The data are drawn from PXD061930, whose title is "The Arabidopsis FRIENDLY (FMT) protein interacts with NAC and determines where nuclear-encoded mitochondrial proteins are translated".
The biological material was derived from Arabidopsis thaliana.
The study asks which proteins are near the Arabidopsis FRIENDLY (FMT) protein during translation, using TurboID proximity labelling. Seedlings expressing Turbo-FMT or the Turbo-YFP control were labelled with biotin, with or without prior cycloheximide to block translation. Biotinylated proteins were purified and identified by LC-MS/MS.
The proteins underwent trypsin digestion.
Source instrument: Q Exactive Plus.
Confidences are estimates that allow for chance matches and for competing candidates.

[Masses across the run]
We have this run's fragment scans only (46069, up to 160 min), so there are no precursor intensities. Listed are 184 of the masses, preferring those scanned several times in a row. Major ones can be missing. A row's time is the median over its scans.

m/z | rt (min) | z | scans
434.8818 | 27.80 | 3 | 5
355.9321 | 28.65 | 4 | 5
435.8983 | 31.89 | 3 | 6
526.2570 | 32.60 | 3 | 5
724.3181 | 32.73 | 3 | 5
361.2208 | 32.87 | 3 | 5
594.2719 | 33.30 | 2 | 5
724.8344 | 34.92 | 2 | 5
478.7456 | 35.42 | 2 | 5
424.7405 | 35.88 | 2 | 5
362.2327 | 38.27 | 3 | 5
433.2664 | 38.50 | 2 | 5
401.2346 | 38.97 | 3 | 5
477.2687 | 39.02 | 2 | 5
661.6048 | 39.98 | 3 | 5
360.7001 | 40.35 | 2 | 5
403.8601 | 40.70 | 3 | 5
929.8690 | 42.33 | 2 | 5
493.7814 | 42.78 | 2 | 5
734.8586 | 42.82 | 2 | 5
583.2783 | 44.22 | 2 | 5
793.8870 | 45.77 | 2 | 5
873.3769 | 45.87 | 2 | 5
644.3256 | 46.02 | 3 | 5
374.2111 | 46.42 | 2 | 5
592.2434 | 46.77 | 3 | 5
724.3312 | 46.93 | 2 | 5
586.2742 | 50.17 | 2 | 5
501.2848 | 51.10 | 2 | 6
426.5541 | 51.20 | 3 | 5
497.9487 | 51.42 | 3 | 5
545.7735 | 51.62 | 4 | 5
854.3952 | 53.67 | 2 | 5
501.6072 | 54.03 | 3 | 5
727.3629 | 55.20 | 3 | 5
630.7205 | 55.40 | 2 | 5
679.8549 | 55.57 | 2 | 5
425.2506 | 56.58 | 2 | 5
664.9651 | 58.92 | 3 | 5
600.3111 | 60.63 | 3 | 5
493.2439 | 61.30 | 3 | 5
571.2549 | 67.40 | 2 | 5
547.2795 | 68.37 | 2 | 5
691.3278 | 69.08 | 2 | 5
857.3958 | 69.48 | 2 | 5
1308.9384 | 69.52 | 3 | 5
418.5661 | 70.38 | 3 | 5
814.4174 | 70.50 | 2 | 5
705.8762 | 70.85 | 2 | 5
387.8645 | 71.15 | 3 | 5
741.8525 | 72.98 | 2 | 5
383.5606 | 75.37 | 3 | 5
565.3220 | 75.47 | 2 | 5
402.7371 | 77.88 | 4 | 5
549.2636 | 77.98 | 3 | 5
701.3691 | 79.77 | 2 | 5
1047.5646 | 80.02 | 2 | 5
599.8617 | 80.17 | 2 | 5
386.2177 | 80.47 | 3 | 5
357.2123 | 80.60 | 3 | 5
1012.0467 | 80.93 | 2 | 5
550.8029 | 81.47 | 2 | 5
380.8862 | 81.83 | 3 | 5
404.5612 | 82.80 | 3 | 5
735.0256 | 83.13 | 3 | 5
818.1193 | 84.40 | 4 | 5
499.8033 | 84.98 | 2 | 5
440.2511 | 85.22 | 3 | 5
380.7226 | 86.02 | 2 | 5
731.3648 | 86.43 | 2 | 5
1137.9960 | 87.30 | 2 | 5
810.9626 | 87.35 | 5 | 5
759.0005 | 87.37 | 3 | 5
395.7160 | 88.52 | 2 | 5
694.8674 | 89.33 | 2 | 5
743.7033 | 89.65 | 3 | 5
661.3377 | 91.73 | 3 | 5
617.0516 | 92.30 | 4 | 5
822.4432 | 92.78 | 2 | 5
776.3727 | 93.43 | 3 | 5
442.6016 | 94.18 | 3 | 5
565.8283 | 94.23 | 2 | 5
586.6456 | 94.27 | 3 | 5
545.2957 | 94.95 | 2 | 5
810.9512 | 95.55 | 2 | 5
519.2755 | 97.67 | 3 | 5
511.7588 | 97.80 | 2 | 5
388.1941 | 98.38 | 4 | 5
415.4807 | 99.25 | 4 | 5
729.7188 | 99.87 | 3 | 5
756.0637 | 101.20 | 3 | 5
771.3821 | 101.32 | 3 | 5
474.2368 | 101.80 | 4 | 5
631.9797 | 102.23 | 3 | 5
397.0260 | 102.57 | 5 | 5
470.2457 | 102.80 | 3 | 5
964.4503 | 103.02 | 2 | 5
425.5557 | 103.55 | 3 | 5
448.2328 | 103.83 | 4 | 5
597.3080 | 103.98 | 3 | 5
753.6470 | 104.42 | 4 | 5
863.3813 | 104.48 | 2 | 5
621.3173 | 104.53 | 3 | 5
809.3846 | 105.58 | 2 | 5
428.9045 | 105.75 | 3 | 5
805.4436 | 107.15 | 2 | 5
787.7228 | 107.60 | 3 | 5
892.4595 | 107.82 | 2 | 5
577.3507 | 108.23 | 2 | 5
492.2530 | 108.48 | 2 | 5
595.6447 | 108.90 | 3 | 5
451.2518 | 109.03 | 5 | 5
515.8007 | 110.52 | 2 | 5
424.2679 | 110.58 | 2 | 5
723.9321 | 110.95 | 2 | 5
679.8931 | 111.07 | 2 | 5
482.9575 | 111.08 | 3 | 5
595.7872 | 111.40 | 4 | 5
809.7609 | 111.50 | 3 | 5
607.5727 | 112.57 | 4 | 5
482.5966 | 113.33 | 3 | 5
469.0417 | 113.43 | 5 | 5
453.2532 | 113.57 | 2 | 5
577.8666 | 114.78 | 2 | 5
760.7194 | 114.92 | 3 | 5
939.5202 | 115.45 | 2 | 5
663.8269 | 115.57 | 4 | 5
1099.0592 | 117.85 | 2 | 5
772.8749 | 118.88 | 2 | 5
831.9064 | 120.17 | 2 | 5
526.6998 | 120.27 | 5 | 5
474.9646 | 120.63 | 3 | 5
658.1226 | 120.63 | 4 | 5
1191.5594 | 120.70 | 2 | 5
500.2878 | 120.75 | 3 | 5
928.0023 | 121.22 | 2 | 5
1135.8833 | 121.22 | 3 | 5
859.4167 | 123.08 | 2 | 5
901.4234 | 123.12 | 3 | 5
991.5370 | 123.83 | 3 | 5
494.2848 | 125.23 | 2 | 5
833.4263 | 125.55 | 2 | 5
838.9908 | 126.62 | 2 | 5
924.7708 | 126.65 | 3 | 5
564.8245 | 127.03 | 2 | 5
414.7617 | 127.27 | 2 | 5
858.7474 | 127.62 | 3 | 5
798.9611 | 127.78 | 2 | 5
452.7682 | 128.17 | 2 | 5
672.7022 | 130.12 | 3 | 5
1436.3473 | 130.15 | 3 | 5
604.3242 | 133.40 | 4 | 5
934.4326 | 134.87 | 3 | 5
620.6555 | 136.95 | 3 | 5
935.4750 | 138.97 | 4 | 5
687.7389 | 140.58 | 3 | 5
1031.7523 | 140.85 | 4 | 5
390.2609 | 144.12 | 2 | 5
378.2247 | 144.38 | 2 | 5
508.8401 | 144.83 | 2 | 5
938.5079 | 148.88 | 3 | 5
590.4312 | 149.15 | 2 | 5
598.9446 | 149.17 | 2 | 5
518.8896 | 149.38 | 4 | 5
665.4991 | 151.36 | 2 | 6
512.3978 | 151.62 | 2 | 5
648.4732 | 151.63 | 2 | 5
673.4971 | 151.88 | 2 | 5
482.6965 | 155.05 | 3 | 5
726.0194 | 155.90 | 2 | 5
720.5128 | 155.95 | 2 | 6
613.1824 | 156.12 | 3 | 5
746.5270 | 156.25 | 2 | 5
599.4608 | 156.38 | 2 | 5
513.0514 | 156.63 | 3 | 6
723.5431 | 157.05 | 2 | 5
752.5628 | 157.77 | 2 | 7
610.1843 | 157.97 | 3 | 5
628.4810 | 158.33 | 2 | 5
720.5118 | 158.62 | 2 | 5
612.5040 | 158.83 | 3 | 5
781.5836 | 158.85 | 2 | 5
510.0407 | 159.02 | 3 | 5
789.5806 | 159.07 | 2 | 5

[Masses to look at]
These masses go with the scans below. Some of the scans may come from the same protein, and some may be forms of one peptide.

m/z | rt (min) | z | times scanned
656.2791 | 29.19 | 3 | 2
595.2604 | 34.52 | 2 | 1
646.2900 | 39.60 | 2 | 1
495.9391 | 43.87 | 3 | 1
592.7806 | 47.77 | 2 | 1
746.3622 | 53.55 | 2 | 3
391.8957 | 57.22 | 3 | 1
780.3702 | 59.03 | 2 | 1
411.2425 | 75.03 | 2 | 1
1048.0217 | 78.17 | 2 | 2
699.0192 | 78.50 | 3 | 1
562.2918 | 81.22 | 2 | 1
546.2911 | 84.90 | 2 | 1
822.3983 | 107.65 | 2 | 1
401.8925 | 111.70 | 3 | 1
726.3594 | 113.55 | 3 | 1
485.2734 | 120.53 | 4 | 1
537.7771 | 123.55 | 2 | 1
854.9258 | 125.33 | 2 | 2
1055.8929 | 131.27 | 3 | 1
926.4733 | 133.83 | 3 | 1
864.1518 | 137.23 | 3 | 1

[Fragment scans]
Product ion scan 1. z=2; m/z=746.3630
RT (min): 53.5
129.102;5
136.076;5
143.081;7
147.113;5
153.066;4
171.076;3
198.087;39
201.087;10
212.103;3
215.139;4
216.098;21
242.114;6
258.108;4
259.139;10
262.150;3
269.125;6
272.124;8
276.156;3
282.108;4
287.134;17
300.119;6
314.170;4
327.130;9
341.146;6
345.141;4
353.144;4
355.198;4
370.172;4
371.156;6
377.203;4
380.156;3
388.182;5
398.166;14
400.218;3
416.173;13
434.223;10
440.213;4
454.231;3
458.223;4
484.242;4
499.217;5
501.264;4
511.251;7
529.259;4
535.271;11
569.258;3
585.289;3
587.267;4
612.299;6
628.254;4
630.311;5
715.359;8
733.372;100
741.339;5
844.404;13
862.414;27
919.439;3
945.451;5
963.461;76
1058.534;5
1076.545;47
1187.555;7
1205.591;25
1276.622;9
Peptide: GSAAELTEPTTGTEK
Estimated probability: 99%
Protein: Membrane protein of ER body-like protein (MEBL, Q8LPT3)
Explained peaks: 147.113 y1 +K, 276.156 y2 +E, 377.203 y3 +T, 434.223 y4 +G, 535.271 y5 +T, 733.372 y7 +PT, 862.414 y8 +E, 963.461 y9 +T, 1076.545 y10 +L, 1205.591 y11 +E, 1276.622 y12 +A, 216.098 b3 +GSA, 287.134 b4 +A, 416.173 b5 +E, 529.259 b6 +L, 630.311 b7 +T, 129.102 y1-H2O, 715.359 y7-H2O, 844.404 y8-H2O, 945.451 y9-H2O, 1058.534 y10-H2O, 198.087 b3-H2O, 269.125 b4-H2O, 398.166 b5-H2O, 511.251 b6-H2O, 612.299 b7-H2O, 741.339 b8-H2O, 259.139 a4, 388.182 a5, 501.264 a6, 143.081 internal AA, 201.087 internal AE, 215.139 internal LT, 272.124 internal AAE, 314.170 internal AEL, 458.223 internal PTTGT, 587.267 internal PTTGTE

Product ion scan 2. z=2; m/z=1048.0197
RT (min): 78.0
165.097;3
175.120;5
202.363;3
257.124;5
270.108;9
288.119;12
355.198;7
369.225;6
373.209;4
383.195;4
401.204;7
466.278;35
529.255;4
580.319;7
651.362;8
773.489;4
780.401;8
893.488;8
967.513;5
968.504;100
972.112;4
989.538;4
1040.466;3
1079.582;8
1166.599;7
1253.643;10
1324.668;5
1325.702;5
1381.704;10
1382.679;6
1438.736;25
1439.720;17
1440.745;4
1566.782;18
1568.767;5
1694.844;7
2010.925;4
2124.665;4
Peptide: ESAIQQGGASSSVLEANPPPR
Estimated probability: 99%
Protein: Membrane protein of ER body-like protein (MEBL, Q8LPT3)
Explained peaks: 175.120 y1 +R, 369.225 y3 +PP, 466.278 y4 +P, 580.319 y5 +N, 651.362 y6 +A, 780.401 y7 +E, 893.488 y8 +L, 1079.582 y10 +SV, 1166.599 y11 +S, 1253.643 y12 +S, 1324.668 y13 +A, 1381.704 y14 +G, 1438.736 y15 +G, 1566.782 y16 +Q, 1694.844 y17 +Q, 288.119 b3 +ESA, 401.204 b4 +I, 529.255 b5 +Q, 270.108 b3-H2O, 383.195 b4-H2O, 373.209 a4, 257.124 internal QQ

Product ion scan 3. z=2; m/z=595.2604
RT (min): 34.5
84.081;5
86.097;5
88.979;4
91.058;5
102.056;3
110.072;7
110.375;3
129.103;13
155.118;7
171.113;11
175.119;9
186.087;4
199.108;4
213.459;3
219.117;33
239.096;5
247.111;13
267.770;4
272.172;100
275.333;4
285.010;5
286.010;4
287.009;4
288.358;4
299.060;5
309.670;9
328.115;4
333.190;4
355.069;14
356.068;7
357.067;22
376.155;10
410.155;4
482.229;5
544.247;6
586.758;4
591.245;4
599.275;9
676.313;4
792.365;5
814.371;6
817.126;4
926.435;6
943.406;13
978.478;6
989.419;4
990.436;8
Peptide: M[Oxidation]VENTPDDPR
Estimated probability: 99%
Protein: UDP-glucuronic acid decarboxylase 3 (UXS3, Q9FIE8) (or a close relative)
Explained peaks: 175.119 y1 +R, 272.172 y2 +P, 599.275 y5 +PDD, 814.371 y7 +NT, 943.406 y8 +E, 247.111 b2 +M[Oxidation]V, 376.155 b3 +E, 591.245 b5 +NT, 219.117 a2, 171.113 internal TP-CO, 199.108 internal TP, 328.115 internal PDD, 102.056 imm(E)

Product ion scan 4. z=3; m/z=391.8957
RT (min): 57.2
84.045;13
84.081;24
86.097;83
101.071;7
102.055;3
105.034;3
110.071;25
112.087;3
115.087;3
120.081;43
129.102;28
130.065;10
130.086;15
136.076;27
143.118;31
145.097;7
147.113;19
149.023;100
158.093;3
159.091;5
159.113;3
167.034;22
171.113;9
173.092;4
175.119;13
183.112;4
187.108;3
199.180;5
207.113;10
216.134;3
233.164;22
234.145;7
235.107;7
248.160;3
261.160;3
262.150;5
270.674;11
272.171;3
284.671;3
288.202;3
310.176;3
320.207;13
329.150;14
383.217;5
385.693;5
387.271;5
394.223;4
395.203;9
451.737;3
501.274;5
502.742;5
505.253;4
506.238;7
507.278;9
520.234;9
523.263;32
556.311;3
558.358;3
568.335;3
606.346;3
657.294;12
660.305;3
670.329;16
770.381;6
Peptide: RKPWVSSVSK
Estimated probability: 90%
Protein: Peroxisomal fatty acid beta-oxidation multifunctional protein MFP2 (MFP2, Q9ZPI5)
Explained peaks: 147.113 y1 +K, 234.145 y2 +S, 507.278 y5 +SSV, 606.346 y6 +V, 568.335 b4, 284.671 b4^2, 129.102 y1-H2O, 130.086 y1-NH3, 216.134 y2-H2O, 84.081 imm(K-NH3), 112.087 imm(R-NH3), 159.091 imm(W)

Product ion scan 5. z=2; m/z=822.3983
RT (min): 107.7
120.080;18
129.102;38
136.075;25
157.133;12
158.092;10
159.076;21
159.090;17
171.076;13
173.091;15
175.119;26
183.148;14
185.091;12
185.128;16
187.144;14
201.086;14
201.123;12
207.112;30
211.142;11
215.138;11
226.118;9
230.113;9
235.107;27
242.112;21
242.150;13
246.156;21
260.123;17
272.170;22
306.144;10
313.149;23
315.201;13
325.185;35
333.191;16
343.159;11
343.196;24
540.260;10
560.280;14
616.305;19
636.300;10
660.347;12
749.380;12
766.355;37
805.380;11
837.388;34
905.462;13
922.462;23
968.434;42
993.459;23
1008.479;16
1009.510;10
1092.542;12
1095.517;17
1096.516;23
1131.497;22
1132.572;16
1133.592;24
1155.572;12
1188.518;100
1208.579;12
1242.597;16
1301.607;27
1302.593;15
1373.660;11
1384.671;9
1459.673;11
Peptide: IAGTIGYMAPEYAMR
Estimated probability: 99%
Protein: Probable LRR receptor-like serine/threonine-protein kinase At1g53430 (At1g53430, C0LGG8) (or a close relative)
Explained peaks: 175.119 y1 +R, 540.260 y4 +YAM, 766.355 y6 +PE, 837.388 y7 +A, 968.434 y8 +M, 1131.497 y9 +Y, 1188.518 y10 +G, 1301.607 y11 +I, 1459.673 y13 +GT, 185.128 b2 +IA, 242.150 b3 +G, 343.196 b4 +T, 158.092 y1-NH3, 325.185 b4-H2O, 157.133 a2, 315.201 a4, 230.113 internal AGT, 136.075 imm(Y)

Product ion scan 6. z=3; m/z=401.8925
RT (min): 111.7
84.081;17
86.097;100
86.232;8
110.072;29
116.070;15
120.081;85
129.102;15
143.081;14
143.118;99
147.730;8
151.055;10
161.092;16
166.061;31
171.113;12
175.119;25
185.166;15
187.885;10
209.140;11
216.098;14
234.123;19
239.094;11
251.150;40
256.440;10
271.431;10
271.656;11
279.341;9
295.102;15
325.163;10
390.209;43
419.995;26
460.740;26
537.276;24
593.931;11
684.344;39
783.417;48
Peptide: GLIHVFFSQR
Estimated probability: 99%
Protein: Peroxisomal fatty acid beta-oxidation multifunctional protein MFP2 (MFP2, Q9ZPI5)
Explained peaks: 175.119 y1 +R, 390.209 y3 +SQ, 537.276 y4 +F, 684.344 y5 +F, 783.417 y6 +V, 460.740 y7^2 +H, 171.113 b2 +GL, 143.118 a2, 216.098 internal SQ, 251.150 internal IH, 86.097 imm(L/I), 110.072 imm(H), 120.081 imm(F)

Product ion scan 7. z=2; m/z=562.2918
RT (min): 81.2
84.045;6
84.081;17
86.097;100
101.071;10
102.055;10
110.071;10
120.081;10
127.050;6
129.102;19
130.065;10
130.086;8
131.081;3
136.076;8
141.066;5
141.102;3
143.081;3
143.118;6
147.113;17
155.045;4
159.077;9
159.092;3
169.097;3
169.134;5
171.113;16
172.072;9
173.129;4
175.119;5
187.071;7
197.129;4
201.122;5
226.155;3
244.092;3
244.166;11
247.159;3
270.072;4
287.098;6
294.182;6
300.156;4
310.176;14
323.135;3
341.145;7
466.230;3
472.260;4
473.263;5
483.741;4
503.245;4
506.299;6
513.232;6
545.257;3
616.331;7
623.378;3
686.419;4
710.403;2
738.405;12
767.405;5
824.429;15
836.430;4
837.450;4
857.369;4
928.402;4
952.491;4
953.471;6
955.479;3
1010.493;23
Peptide: IGEGGFGPVYK
Estimated probability: 85%
Alternative assignments: LGEGGFGPVYK - 10%
The I/L forms fit the peaks equally well.
Protein: Probable LRR receptor-like serine/threonine-protein kinase At1g53430 (At1g53430, C0LGG8) (or a close relative)
Explained peaks (first sequence): 147.113 y1 +K, 310.176 y2 +Y, 506.299 y4 +PV, 767.405 y7 +GFG, 824.429 y8 +G, 953.471 y9 +E, 1010.493 y10 +G, 171.113 b2 +IG, 300.156 b3 +E, 129.102 y1-H2O, 130.086 y1-NH3, 143.118 a2, 159.077 internal GE-CO, 169.134 internal PV-CO, 187.071 internal GE, 197.129 internal PV, 244.092 internal GEG, 84.045 imm(E-H2O), 84.081 imm(K-NH3), 86.097 imm(L/I), 102.055 imm(E), 120.081 imm(F), 136.076 imm(Y)

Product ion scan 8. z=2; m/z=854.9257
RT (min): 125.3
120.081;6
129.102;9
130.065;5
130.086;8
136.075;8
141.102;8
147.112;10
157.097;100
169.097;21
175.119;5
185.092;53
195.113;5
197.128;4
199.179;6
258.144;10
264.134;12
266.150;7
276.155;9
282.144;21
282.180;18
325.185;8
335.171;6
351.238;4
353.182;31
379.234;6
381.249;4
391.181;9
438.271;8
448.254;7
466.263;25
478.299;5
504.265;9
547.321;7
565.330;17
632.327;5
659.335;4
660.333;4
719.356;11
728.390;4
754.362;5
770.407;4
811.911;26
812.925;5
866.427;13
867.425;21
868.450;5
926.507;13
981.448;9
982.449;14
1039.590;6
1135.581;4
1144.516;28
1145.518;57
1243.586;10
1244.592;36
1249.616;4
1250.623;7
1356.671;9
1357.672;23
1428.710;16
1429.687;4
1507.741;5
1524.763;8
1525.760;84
Peptide: SPPALVYDFSQLDEK
Estimated probability: 99%
Protein: Coatomer subunit alpha-1 (At1g62020, Q94A40)
Explained peaks: 147.112 y1 +K, 276.155 y2 +E, 391.181 y3 +D, 504.265 y4 +L, 632.327 y5 +Q, 719.356 y6 +S, 866.427 y7 +F, 981.448 y8 +D, 1144.516 y9 +Y, 1243.586 y10 +V, 1356.671 y11 +L, 1524.763 y13 +PA, 185.092 b2 +SP, 282.144 b3 +P, 353.182 b4 +A, 466.263 b5 +L, 565.330 b6 +V, 728.390 b7 +Y, 129.102 y1-H2O, 130.086 y1-NH3, 258.144 y2-H2O, 1507.741 y13-NH3, 754.362 y13-NH3^2, 264.134 b3-H2O, 335.171 b4-H2O, 448.254 b5-H2O, 547.321 b6-H2O, 157.097 a2, 325.185 a4, 438.271 a5, 141.102 internal PA-CO, 169.097 internal PA, 195.113 internal PP, 266.150 internal PPA, 282.180 internal PAL, 379.234 internal PPAL, 381.249 internal PALV, 478.299 internal PPALV, 659.335 internal PALVYD, 120.081 imm(F), 136.075 imm(Y)

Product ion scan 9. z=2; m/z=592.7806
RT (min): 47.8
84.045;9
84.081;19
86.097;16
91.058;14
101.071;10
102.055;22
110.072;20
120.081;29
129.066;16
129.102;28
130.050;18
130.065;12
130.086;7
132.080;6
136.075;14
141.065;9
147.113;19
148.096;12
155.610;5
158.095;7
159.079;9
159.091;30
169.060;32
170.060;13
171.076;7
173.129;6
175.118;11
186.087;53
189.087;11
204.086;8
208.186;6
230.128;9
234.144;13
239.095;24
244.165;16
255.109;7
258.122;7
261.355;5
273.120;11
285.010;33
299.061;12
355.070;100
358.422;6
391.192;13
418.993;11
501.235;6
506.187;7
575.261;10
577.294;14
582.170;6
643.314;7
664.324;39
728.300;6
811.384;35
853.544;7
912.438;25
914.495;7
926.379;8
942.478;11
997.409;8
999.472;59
Peptide: GQSTFSSVSER
Estimated probability: 99%
Protein: Probable LRR receptor-like serine/threonine-protein kinase At1g53430 (At1g53430, C0LGG8)
Explained peaks: 175.118 y1 +R, 391.192 y3 +SE, 577.294 y5 +SV, 664.324 y6 +S, 811.384 y7 +F, 912.438 y8 +T, 999.472 y9 +S, 186.087 b2 +GQ, 273.120 b3 +S, 169.060 b2-NH3, 255.109 b3-H2O, 158.095 a2, 84.045 imm(E-H2O), 101.071 imm(Q), 102.055 imm(E), 120.081 imm(F)

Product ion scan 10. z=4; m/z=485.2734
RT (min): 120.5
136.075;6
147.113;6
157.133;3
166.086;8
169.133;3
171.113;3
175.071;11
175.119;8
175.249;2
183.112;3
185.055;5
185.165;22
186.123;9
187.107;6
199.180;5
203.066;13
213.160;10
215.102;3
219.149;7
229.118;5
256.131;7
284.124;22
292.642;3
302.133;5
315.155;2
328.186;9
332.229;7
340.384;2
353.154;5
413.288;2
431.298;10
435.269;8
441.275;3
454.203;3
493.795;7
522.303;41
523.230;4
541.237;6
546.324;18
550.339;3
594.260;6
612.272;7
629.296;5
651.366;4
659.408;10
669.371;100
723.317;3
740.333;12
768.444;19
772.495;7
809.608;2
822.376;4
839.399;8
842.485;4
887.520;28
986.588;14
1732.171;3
Peptide: TNHTSAQVIVDLLDVGKK
Estimated probability: 99%
Protein: Peroxisomal fatty acid beta-oxidation multifunctional protein MFP2 (MFP2, Q9ZPI5)
Explained peaks: 147.113 y1 +K, 332.229 y3 +GK, 431.298 y4 +V, 546.324 y5 +D, 659.408 y6 +L, 772.495 y7 +L, 887.520 y8 +D, 986.588 y9 +V, 493.795 y9^2, 550.339 y10^2 +I, 353.154 b3 +TNH, 454.203 b4 +T, 541.237 b5 +S, 612.272 b6 +A, 740.333 b7 +Q, 839.399 b8 +V, 413.288 y4-H2O, 523.230 b5-H2O, 594.260 b6-H2O, 822.376 b8-NH3, 328.186 internal IVD
Looks chimeric with: DSVFSFIR, charge 2, m/z 485.75; its peaks: 175.119 y1, 203.066 b2, 302.133 b3, 435.269 y3, 522.303 y4, 669.371 y5, 768.444 y6

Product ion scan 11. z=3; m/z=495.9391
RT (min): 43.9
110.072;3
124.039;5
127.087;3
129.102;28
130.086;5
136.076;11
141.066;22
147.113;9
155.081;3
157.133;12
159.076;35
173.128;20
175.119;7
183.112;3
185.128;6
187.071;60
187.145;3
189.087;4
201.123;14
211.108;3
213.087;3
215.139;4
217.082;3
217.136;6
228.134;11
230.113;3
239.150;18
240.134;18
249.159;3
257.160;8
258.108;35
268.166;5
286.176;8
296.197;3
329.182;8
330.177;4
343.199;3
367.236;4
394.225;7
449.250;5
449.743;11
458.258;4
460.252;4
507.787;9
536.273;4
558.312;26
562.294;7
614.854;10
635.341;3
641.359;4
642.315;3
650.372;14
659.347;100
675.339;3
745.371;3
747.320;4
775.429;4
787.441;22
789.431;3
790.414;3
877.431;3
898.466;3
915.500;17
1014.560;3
Peptide: GEALTVQKPGTQTR
Estimated probability: 99%
Protein: UDP-glucuronic acid decarboxylase 3 (UXS3, Q9FIE8) (or a close relative)
Explained peaks: 175.119 y1 +R, 562.294 y5, 659.347 y6 +P, 330.177 y6^2, 787.441 y7 +K, 394.225 y7^2, 915.500 y8 +Q, 458.258 y8^2, 1014.560 y9 +V, 507.787 y9^2, 558.312 y10^2 +T, 614.854 y11^2 +L, 650.372 y12^2 +A, 187.071 b2 +GE, 258.108 b3 +A, 642.315 y6-NH3, 898.466 y8-NH3, 449.250 y8-H2O^2, 449.743 y8-NH3^2, 159.076 a2, 230.113 a3, 127.087 internal PG-CO, 155.081 internal PG, 157.133 internal AL-CO, 173.128 internal TV-CO, 183.112 internal TV-H2O, 185.128 internal AL, 187.145 internal LT-CO, 201.123 internal TV, 215.139 internal LT, 228.134 internal VQ, 257.160 internal QK, 268.166 internal ALT-H2O, 286.176 internal ALT, 329.182 internal TVQ

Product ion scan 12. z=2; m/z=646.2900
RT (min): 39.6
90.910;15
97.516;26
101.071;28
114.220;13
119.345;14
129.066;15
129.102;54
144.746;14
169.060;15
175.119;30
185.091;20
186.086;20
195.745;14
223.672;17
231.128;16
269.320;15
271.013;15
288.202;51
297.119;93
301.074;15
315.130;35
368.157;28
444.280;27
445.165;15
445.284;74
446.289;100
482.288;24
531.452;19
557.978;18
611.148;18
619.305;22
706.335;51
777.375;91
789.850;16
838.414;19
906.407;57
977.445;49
Peptide: EGQAEASESDIR
Estimated probability: 99%
Protein: Protein HASTY 1 (HST1, Q0WP44)
Explained peaks: 175.119 y1 +R, 288.202 y2 +I, 619.305 y5 +ESD, 706.335 y6 +S, 777.375 y7 +A, 906.407 y8 +E, 977.445 y9 +A, 315.130 b3 +EGQ, 169.060 b2-H2O, 297.119 b3-H2O, 368.157 b4-H2O, 186.086 internal GQ, 101.071 imm(Q)

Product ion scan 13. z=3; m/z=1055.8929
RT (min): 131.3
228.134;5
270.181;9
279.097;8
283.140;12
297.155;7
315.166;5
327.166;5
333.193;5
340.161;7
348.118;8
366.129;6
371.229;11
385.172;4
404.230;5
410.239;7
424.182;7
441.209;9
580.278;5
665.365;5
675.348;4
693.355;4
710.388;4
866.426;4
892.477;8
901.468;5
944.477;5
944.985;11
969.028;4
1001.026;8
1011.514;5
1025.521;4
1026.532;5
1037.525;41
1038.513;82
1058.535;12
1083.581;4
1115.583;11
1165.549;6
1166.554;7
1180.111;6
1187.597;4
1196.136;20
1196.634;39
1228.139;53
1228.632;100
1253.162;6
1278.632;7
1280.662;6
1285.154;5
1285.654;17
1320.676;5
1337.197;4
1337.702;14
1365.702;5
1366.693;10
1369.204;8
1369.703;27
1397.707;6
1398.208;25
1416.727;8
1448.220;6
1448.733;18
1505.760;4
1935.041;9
Peptide: GVITGPANPEIDISAGNLLEEGSLREPLM[Oxidation]R selected as M+1
Estimated probability: 80%
Alternative assignments: GVITGPAN[Deamidated]PEIDISAGNLLEEGSLREPLM[Oxidation]R - 5%; something else - 15%
Deamidation and a 13C precursor both add about 1 Da.
Protein: Membrane protein of ER body-like protein (MEBL, Q8LPT3)
Explained peaks (first sequence): 944.477 y17^2, 1001.026 y18^2 +I, 1058.535 y19^2 +D, 1228.139 y22^2 +PEI, 1285.154 y23^2 +N, 1320.676 y24^2 +A, 1369.204 y25^2 +P, 1397.707 y26^2 +G, 1448.220 y27^2 +T, 270.181 b3 +GVI, 371.229 b4 +T, 710.388 b8, 1365.702 b27^2, 969.028 y18-CH4SO^2, 1196.136 y22-CH4SO^2, 1337.197 y25-CH4SO^2, 410.239 b5-H2O, 693.355 b8-NH3, 944.985 y17^2 isotope, 1196.634 y22-CH4SO^2 isotope, 1228.632 y22^2 isotope, 1285.654 y23^2 isotope, 1337.702 y25-CH4SO^2 isotope, 1369.703 y25^2 isotope, 1398.208 y26^2 isotope, 1448.733 y27^2 isotope

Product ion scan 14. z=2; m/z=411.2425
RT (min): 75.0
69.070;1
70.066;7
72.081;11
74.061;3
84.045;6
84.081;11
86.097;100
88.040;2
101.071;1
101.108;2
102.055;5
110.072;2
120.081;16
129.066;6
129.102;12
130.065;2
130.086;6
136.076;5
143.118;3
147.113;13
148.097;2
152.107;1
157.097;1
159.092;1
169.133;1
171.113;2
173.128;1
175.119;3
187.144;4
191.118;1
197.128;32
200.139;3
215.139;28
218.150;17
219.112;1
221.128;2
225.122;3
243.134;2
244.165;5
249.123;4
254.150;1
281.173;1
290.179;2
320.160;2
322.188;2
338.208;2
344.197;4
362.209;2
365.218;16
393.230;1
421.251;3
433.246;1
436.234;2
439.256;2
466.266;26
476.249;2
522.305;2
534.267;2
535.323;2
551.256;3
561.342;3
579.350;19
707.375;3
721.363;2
Peptide: EILTFAK
Estimated probability: 99%
Protein: Peroxisomal fatty acid beta-oxidation multifunctional protein MFP2 (MFP2, Q9ZPI5)
Explained peaks: 147.113 y1 +K, 218.150 y2 +A, 365.218 y3 +F, 466.266 y4 +T, 579.350 y5 +L, 290.179 y5^2, 243.134 b2 +EI, 129.102 y1-H2O, 130.086 y1-NH3, 200.139 y2-H2O, 561.342 y5-H2O, 281.173 y5-H2O^2, 225.122 b2-H2O, 338.208 b3-H2O, 439.256 b4-H2O, 102.055 a1, 215.139 a2, 191.118 internal FA-CO, 219.112 internal FA, 221.128 internal TF-CO, 249.123 internal TF, 320.160 internal TFA, 344.197 internal LTF-H2O, 362.209 internal LTF, 433.246 internal LTFA, 74.061 imm(T), 84.045 imm(E-H2O), 84.081 imm(K-NH3), 86.097 imm(L/I), 101.108 imm(K), 120.081 imm(F)

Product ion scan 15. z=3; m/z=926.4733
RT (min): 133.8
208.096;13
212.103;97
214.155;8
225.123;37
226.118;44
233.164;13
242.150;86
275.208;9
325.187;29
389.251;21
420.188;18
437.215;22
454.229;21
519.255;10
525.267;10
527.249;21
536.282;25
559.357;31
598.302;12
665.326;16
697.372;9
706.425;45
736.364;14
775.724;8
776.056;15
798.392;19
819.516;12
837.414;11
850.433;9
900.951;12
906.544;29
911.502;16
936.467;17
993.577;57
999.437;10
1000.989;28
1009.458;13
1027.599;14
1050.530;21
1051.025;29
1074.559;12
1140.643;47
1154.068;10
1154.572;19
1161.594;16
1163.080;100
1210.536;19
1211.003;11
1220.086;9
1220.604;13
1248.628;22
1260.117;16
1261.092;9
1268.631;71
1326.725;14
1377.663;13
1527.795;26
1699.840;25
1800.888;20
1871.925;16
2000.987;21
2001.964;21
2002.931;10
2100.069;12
Peptide: IQPNPQVEATGDSNWFSSIFGLNKK
Estimated probability: 90%
Protein: Membrane protein of ER body-like protein (MEBL, Q8LPT3)
Explained peaks: 275.208 y2 +KK, 389.251 y3 +N, 559.357 y5 +GL, 706.425 y6 +F, 819.516 y7 +I, 906.544 y8 +S, 993.577 y9 +S, 1140.643 y10 +F, 1326.725 y11 +W, 1527.795 y13 +SN, 1699.840 y15 +GD, 850.433 y15^2, 1800.888 y16 +T, 900.951 y16^2, 1871.925 y17 +A, 936.467 y17^2, 2000.987 y18 +E, 1000.989 y18^2, 2100.069 y19 +V, 1050.530 y19^2, 1163.080 y21^2 +PQ, 1220.086 y22^2 +N, 1268.631 y23^2 +P, 242.150 b2 +IQ, 1154.068 y21-H2O^2, 1154.572 y21-NH3^2, 1260.117 y23-NH3^2, 225.123 b2-NH3, 214.155 a2, 212.103 internal PN, 226.118 internal QP, 325.187 internal PQV, 437.215 internal QPNP, 454.229 internal PQVE, 525.267 internal PQVEA, 536.282 internal PNPQV, 665.326 internal PNPQVE, 1051.025 y19^2 isotope
Looks chimeric with: LVDM[Oxidation]ESSYLTVEFFR, charge 2, m/z 926.44; its peaks: 598.302 y4, 697.372 y5, 911.502 y7, 1074.559 y8, 1161.594 y9, 1248.628 y10, 1377.663 y11

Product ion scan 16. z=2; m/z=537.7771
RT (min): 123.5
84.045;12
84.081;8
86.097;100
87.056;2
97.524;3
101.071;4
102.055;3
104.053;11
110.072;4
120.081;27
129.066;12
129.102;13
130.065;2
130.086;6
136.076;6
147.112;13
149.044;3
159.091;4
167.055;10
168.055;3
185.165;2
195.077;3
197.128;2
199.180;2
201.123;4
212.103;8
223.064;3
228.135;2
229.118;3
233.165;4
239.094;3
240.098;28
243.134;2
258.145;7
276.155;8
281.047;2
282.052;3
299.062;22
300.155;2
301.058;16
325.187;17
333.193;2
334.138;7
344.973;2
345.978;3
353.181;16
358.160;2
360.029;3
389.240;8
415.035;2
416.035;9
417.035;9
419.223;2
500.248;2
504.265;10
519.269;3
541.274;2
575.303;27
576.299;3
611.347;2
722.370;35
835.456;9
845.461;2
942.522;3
Peptide: [Gln->pyro-Glu]-QQIFADLEK
Estimated probability: 99%
Protein: Peroxisomal fatty acid beta-oxidation multifunctional protein MFP2 (MFP2, Q9ZPI5)
Explained peaks: 147.112 y1 +K, 276.155 y2 +E, 389.240 y3 +L, 504.265 y4 +D, 575.303 y5 +A, 722.370 y6 +F, 835.456 y7 +I, 240.098 b2 +[Gln->pyro-Glu]-QQ, 353.181 b3 +I, 500.248 b4 +F, 129.102 y1-H2O, 130.086 y1-NH3, 258.145 y2-H2O, 84.045 a1, 212.103 a2, 325.187 a3, 201.123 internal DL-CO, 229.118 internal DL, 243.134 internal LE, 300.155 internal ADL, 334.138 internal FAD, 358.160 internal DLE, 84.081 imm(K-NH3), 86.097 imm(L/I), 101.071 imm(Q), 102.055 imm(E), 120.081 imm(F)

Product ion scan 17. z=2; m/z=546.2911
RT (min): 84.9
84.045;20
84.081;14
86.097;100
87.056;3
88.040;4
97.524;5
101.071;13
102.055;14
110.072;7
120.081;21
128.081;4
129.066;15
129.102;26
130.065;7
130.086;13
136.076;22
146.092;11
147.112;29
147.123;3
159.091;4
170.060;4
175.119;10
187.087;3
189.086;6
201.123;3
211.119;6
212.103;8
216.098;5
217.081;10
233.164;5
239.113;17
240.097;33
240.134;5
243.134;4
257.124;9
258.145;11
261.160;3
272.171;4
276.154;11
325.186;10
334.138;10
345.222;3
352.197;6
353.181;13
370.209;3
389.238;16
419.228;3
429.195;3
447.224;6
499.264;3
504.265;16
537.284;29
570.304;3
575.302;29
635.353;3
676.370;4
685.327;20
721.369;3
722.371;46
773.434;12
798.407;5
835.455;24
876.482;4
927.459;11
Compared with scan 16, this peptide measures about 17.03 Da heavier. The peaks in common include scan 16's y1, y2, y3, y4, y5, y6 and y7. Moved by the same mass: that scan's b2 to 257.124, b3 to 370.209.
Peptide: QQIFADLEK
Estimated probability: 99%
Protein: Peroxisomal fatty acid beta-oxidation multifunctional protein MFP2 (MFP2, Q9ZPI5)
Explained peaks: 147.112 y1 +K, 276.154 y2 +E, 389.238 y3 +L, 504.265 y4 +D, 575.302 y5 +A, 722.371 y6 +F, 835.455 y7 +I, 257.124 b2 +QQ, 370.209 b3 +I, 129.102 y1-H2O, 130.086 y1-NH3, 258.145 y2-H2O, 239.113 b2-H2O, 240.097 b2-NH3, 352.197 b3-H2O, 353.181 b3-NH3, 499.264 b4-H2O, 570.304 b5-H2O, 685.327 b6-H2O, 798.407 b7-H2O, 927.459 b8-H2O, 101.071 a1, 537.284 precursor-H2O^2, 233.164 internal IF-CO, 243.134 internal LE, 261.160 internal IF, 334.138 internal FAD, 429.195 internal ADLE, 447.224 internal IFAD, 84.045 imm(E-H2O), 84.081 imm(K-NH3), 86.097 imm(L/I), 88.040 imm(D), 102.055 imm(E), 120.081 imm(F)

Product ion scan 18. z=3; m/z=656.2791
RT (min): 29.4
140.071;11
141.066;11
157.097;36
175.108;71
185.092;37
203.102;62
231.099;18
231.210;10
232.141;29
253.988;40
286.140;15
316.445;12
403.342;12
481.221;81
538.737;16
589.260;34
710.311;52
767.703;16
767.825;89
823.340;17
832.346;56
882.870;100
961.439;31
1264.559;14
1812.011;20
Peptide: TTTEDNQTN[Deamidated]GREEEEGR
Estimated probability: 99%
Protein: Membrane protein of ER body-like protein (MEBL, Q8LPT3)
Explained peaks: 232.141 y2 +GR, 961.439 y8, 481.221 y8^2, 538.737 y9^2 +N[Deamidated], 589.260 y10^2 +T, 710.311 y12^2 +NQ, 767.825 y13^2 +D, 832.346 y14^2 +E, 882.870 y15^2 +T, 203.102 b2 +TT, 823.340 y14-H2O^2, 185.092 b2-H2O, 286.140 b3-H2O, 175.108 a2, 231.099 internal TE

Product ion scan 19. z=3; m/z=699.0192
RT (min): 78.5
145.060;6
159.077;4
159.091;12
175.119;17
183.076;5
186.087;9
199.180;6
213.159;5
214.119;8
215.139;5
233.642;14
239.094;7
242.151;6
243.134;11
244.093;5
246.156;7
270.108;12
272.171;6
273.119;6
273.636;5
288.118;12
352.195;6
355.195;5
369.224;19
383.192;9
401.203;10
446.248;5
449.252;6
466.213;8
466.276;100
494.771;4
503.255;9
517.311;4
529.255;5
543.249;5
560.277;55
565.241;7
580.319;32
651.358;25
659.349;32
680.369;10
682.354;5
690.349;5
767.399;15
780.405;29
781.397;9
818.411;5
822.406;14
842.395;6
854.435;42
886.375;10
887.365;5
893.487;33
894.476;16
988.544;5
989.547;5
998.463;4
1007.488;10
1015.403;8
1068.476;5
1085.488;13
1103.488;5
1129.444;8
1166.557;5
Same neutral mass as scan 2, in a different charge state. Recurring here: scan 2's b4, y1, y3, y4, y5, y6, y7 and y8.
Peptide: ESAIQQGGASSSVLEANPPPR
Estimated probability: 99%
Protein: Membrane protein of ER body-like protein (MEBL, Q8LPT3)
Explained peaks: 175.119 y1 +R, 272.171 y2 +P, 369.224 y3 +P, 466.276 y4 +P, 233.642 y4^2, 580.319 y5 +N, 651.358 y6 +A, 780.405 y7 +E, 893.487 y8 +L, 288.118 b3 +ESA, 401.203 b4 +I, 842.395 b9, 1103.488 b12 +SSS, 352.195 y3-NH3, 449.252 y4-NH3, 682.354 y14-H2O^2, 270.108 b3-H2O, 383.192 b4-H2O, 1085.488 b12-H2O, 159.077 internal SA, 186.087 internal QG, 213.159 internal VL, 215.139 internal LE-CO, 242.151 internal IQ, 243.134 internal LE, 273.119 internal GGAS
Looks chimeric with: M[Oxidation]LHQSSDAENISSYTLQR, charge 3, m/z 699.33; its peaks: 517.311 y4, 680.369 y5, 767.399 y6, 854.435 y7, 886.375 b8

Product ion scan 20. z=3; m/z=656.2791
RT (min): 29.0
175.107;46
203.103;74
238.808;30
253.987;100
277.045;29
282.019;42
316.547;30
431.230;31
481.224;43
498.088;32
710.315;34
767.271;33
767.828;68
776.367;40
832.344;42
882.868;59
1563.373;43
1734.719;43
Same precursor as scan 18 and at about the same time. The peaks in common include that scan's b2, y8^2, y12^2, y13^2, y14^2 and y15^2.
Peptide: TTTEDNQTN[Deamidated]GREEEEGR
Estimated probability: 85%
Alternative assignments: something else - 15%
Protein: Membrane protein of ER body-like protein (MEBL, Q8LPT3)
Explained peaks: 481.224 y8^2, 710.315 y12^2, 767.828 y13^2 +D, 832.344 y14^2 +E, 882.868 y15^2 +T, 203.103 b2 +TT, 175.107 a2

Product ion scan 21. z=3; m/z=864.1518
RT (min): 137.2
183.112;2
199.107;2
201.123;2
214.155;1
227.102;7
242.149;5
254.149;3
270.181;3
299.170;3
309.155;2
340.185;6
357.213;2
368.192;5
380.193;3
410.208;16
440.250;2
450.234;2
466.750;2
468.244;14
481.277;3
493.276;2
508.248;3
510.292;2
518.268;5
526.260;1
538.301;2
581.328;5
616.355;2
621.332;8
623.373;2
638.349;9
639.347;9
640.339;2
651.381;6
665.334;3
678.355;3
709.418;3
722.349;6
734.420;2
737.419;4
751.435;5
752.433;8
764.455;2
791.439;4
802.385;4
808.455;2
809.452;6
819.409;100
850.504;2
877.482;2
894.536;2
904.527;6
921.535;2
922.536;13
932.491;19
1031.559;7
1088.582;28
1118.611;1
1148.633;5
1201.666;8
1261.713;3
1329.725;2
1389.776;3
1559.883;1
Peptide: ISAPAAQLGLPELQLGVIPGFGGTQR
Estimated probability: 99%
Protein: Peroxisomal fatty acid beta-oxidation multifunctional protein MFP2 (MFP2, Q9ZPI5)
Explained peaks: 518.268 y5, 665.334 y6 +F, 722.349 y7 +G, 819.409 y8 +P, 410.208 y8^2, 932.491 y9 +I, 466.750 y9^2, 1031.559 y10 +V, 1088.582 y11 +G, 1201.666 y12 +L, 1329.725 y13 +Q, 201.123 b2 +IS, 440.250 b5 +APA, 639.347 b7 +AQ, 752.433 b8 +L, 809.452 b9 +G, 922.536 b10 +L, 1148.633 b12 +PE, 1261.713 b13 +L, 1389.776 b14 +Q, 1559.883 b16 +LG, 802.385 y8-NH3, 183.112 b2-H2O, 254.149 b3-H2O, 493.276 b6-H2O, 621.332 b7-H2O, 734.420 b8-H2O, 791.439 b9-H2O, 904.527 b10-H2O, 894.536 a10, 199.107 internal PE-CO, 214.155 internal QL-CO, 227.102 internal PE, 242.149 internal QL, 270.181 internal LGV, 299.170 internal QLG, 340.185 internal LPE, 368.192 internal PAAQ, 468.244 internal PELQ, 481.277 internal PAAQL, 538.301 internal PAAQLG, 581.328 internal PELQL, 638.349 internal PELQLG

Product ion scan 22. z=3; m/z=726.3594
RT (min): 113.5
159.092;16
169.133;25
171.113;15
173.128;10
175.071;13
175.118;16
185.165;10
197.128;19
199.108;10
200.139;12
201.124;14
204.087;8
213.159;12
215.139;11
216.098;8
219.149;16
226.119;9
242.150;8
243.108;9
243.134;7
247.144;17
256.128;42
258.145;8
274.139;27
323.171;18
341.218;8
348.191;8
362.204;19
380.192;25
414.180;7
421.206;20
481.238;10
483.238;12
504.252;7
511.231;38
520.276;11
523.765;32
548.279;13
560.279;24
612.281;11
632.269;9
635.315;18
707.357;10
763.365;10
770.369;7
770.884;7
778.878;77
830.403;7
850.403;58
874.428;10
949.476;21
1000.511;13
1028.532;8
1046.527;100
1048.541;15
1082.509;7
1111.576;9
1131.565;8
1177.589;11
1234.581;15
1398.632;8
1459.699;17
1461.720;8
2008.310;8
Peptide: SSVFVTPPQGMPVSQSWSQK
Estimated probability: 99%
Protein: Coatomer subunit alpha-1 (At1g62020, Q94A40)
Explained peaks: 362.204 y3 +SQK, 548.279 y4 +W, 635.315 y5 +S, 763.365 y6 +Q, 850.403 y7 +S, 949.476 y8 +V, 1046.527 y9 +P, 523.765 y9^2, 1234.581 y11 +GM, 1459.699 y13 +PQ, 778.878 y14^2 +P, 175.071 b2 +SS, 274.139 b3 +V, 421.206 b4 +F, 520.276 b5 +V, 1000.511 b10, 1131.565 b11 +M, 258.145 y2-NH3, 770.369 y14-NH3^2, 256.128 b3-H2O, 169.133 internal PV-CO, 171.113 internal TP-CO, 173.128 internal VT-CO, 197.128 internal PV, 199.108 internal TP, 201.124 internal VT, 216.098 internal SQ, 219.149 internal VF-CO, 226.119 internal PQ, 247.144 internal VF, 323.171 internal PPQ, 348.191 internal FVT, 380.192 internal PPQG, 414.180 internal PQGM, 511.231 internal PPQGM, 159.092 imm(W)

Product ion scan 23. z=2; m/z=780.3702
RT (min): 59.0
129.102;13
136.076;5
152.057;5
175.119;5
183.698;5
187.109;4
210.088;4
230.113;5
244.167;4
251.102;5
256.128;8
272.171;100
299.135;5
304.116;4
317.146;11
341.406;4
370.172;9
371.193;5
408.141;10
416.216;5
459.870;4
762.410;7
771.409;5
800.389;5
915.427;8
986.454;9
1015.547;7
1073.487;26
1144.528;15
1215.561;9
Peptide: VSSAAASADNADLDPR
Estimated probability: 99%
Protein: Inositol-tetrakisphosphate 1-kinase 2 (ITPK2, O81893)
Explained peaks: 175.119 y1 +R, 272.171 y2 +P, 800.389 y7, 915.427 y8 +D, 986.454 y9 +A, 1073.487 y10 +S, 1144.528 y11 +A, 1215.561 y12 +A, 187.109 b2 +VS, 416.216 b5 +SAA, 370.172 y3-NH3, 256.128 b3-H2O, 230.113 internal SAA, 317.146 internal SSAA

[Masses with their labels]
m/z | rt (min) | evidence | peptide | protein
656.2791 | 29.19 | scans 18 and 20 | TTTEDNQTN[Deamidated]GREEEEGR | MEBL
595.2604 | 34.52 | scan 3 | M[Oxidation]VENTPDDPR | UXS3 (or a close relative)
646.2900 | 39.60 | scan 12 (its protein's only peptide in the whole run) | EGQAEASESDIR | HST1 (rests on one peptide)
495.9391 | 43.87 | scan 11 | GEALTVQKPGTQTR | UXS3 (or a close relative)
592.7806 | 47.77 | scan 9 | GQSTFSSVSER | At1g53430
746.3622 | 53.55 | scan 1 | GSAAELTEPTTGTEK | MEBL
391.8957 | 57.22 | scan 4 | RKPWVSSVSK | MFP2
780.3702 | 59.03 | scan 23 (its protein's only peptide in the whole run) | VSSAAASADNADLDPR | ITPK2 (rests on one peptide)
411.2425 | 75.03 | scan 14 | EILTFAK | MFP2
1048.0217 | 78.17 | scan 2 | ESAIQQGGASSSVLEANPPPR | MEBL
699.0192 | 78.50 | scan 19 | ESAIQQGGASSSVLEANPPPR | MEBL
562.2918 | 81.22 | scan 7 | IGEGGFGPVYK | At1g53430 (or a close relative)
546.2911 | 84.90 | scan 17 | QQIFADLEK | MFP2
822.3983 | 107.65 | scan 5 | IAGTIGYMAPEYAMR | At1g53430 (or a close relative)
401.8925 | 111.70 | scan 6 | GLIHVFFSQR | MFP2
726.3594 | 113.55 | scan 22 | SSVFVTPPQGMPVSQSWSQK | At1g62020
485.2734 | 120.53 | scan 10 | TNHTSAQVIVDLLDVGKK | MFP2
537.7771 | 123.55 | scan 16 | [Gln->pyro-Glu]-QQIFADLEK | MFP2
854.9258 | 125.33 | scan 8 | SPPALVYDFSQLDEK | At1g62020
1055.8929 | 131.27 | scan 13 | GVITGPANPEIDISAGNLLEEGSLREPLM[Oxidation]R selected as M+1 (uncertain) | MEBL
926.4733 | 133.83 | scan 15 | IQPNPQVEATGDSNWFSSIFGLNKK | MEBL
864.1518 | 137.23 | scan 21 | ISAPAAQLGLPELQLGVIPGFGGTQR | MFP2

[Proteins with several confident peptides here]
- Scans 1, 2, 13, 15, 18, 19 and 20: 5 peptides of Membrane protein of ER body-like protein (MEBL, Q8LPT3). These scans cover residues 2-16, 304-349, 505-534 and 607-623 of its 761 residues.
- Scans 3 and 11: 2 peptides of UDP-glucuronic acid decarboxylase 3 (UXS3, Q9FIE8). These scans cover residues 226-239 and 292-301 of its 342 residues. Each could also come from a close relative.
- Scans 4, 6, 10, 14, 16, 17 and 21: 6 peptides of Peroxisomal fatty acid beta-oxidation multifunctional protein MFP2 (MFP2, Q9ZPI5). These scans cover residues 128-153, 208-217, 229-235, 285-294, 407-415 and 465-482 of its 725 residues.
- Scans 5, 7 and 9: 3 peptides of Probable LRR receptor-like serine/threonine-protein kinase At1g53430 (At1g53430, C0LGG8). These scans cover residues 434-444, 675-685 and 831-845 of its 1038 residues. 2 of the peptides could also come from a close relative.
- Scans 8 and 22: 2 peptides of Coatomer subunit alpha-1 (At1g62020, Q94A40). These scans cover residues 898-917 and 991-1005 of its 1216 residues.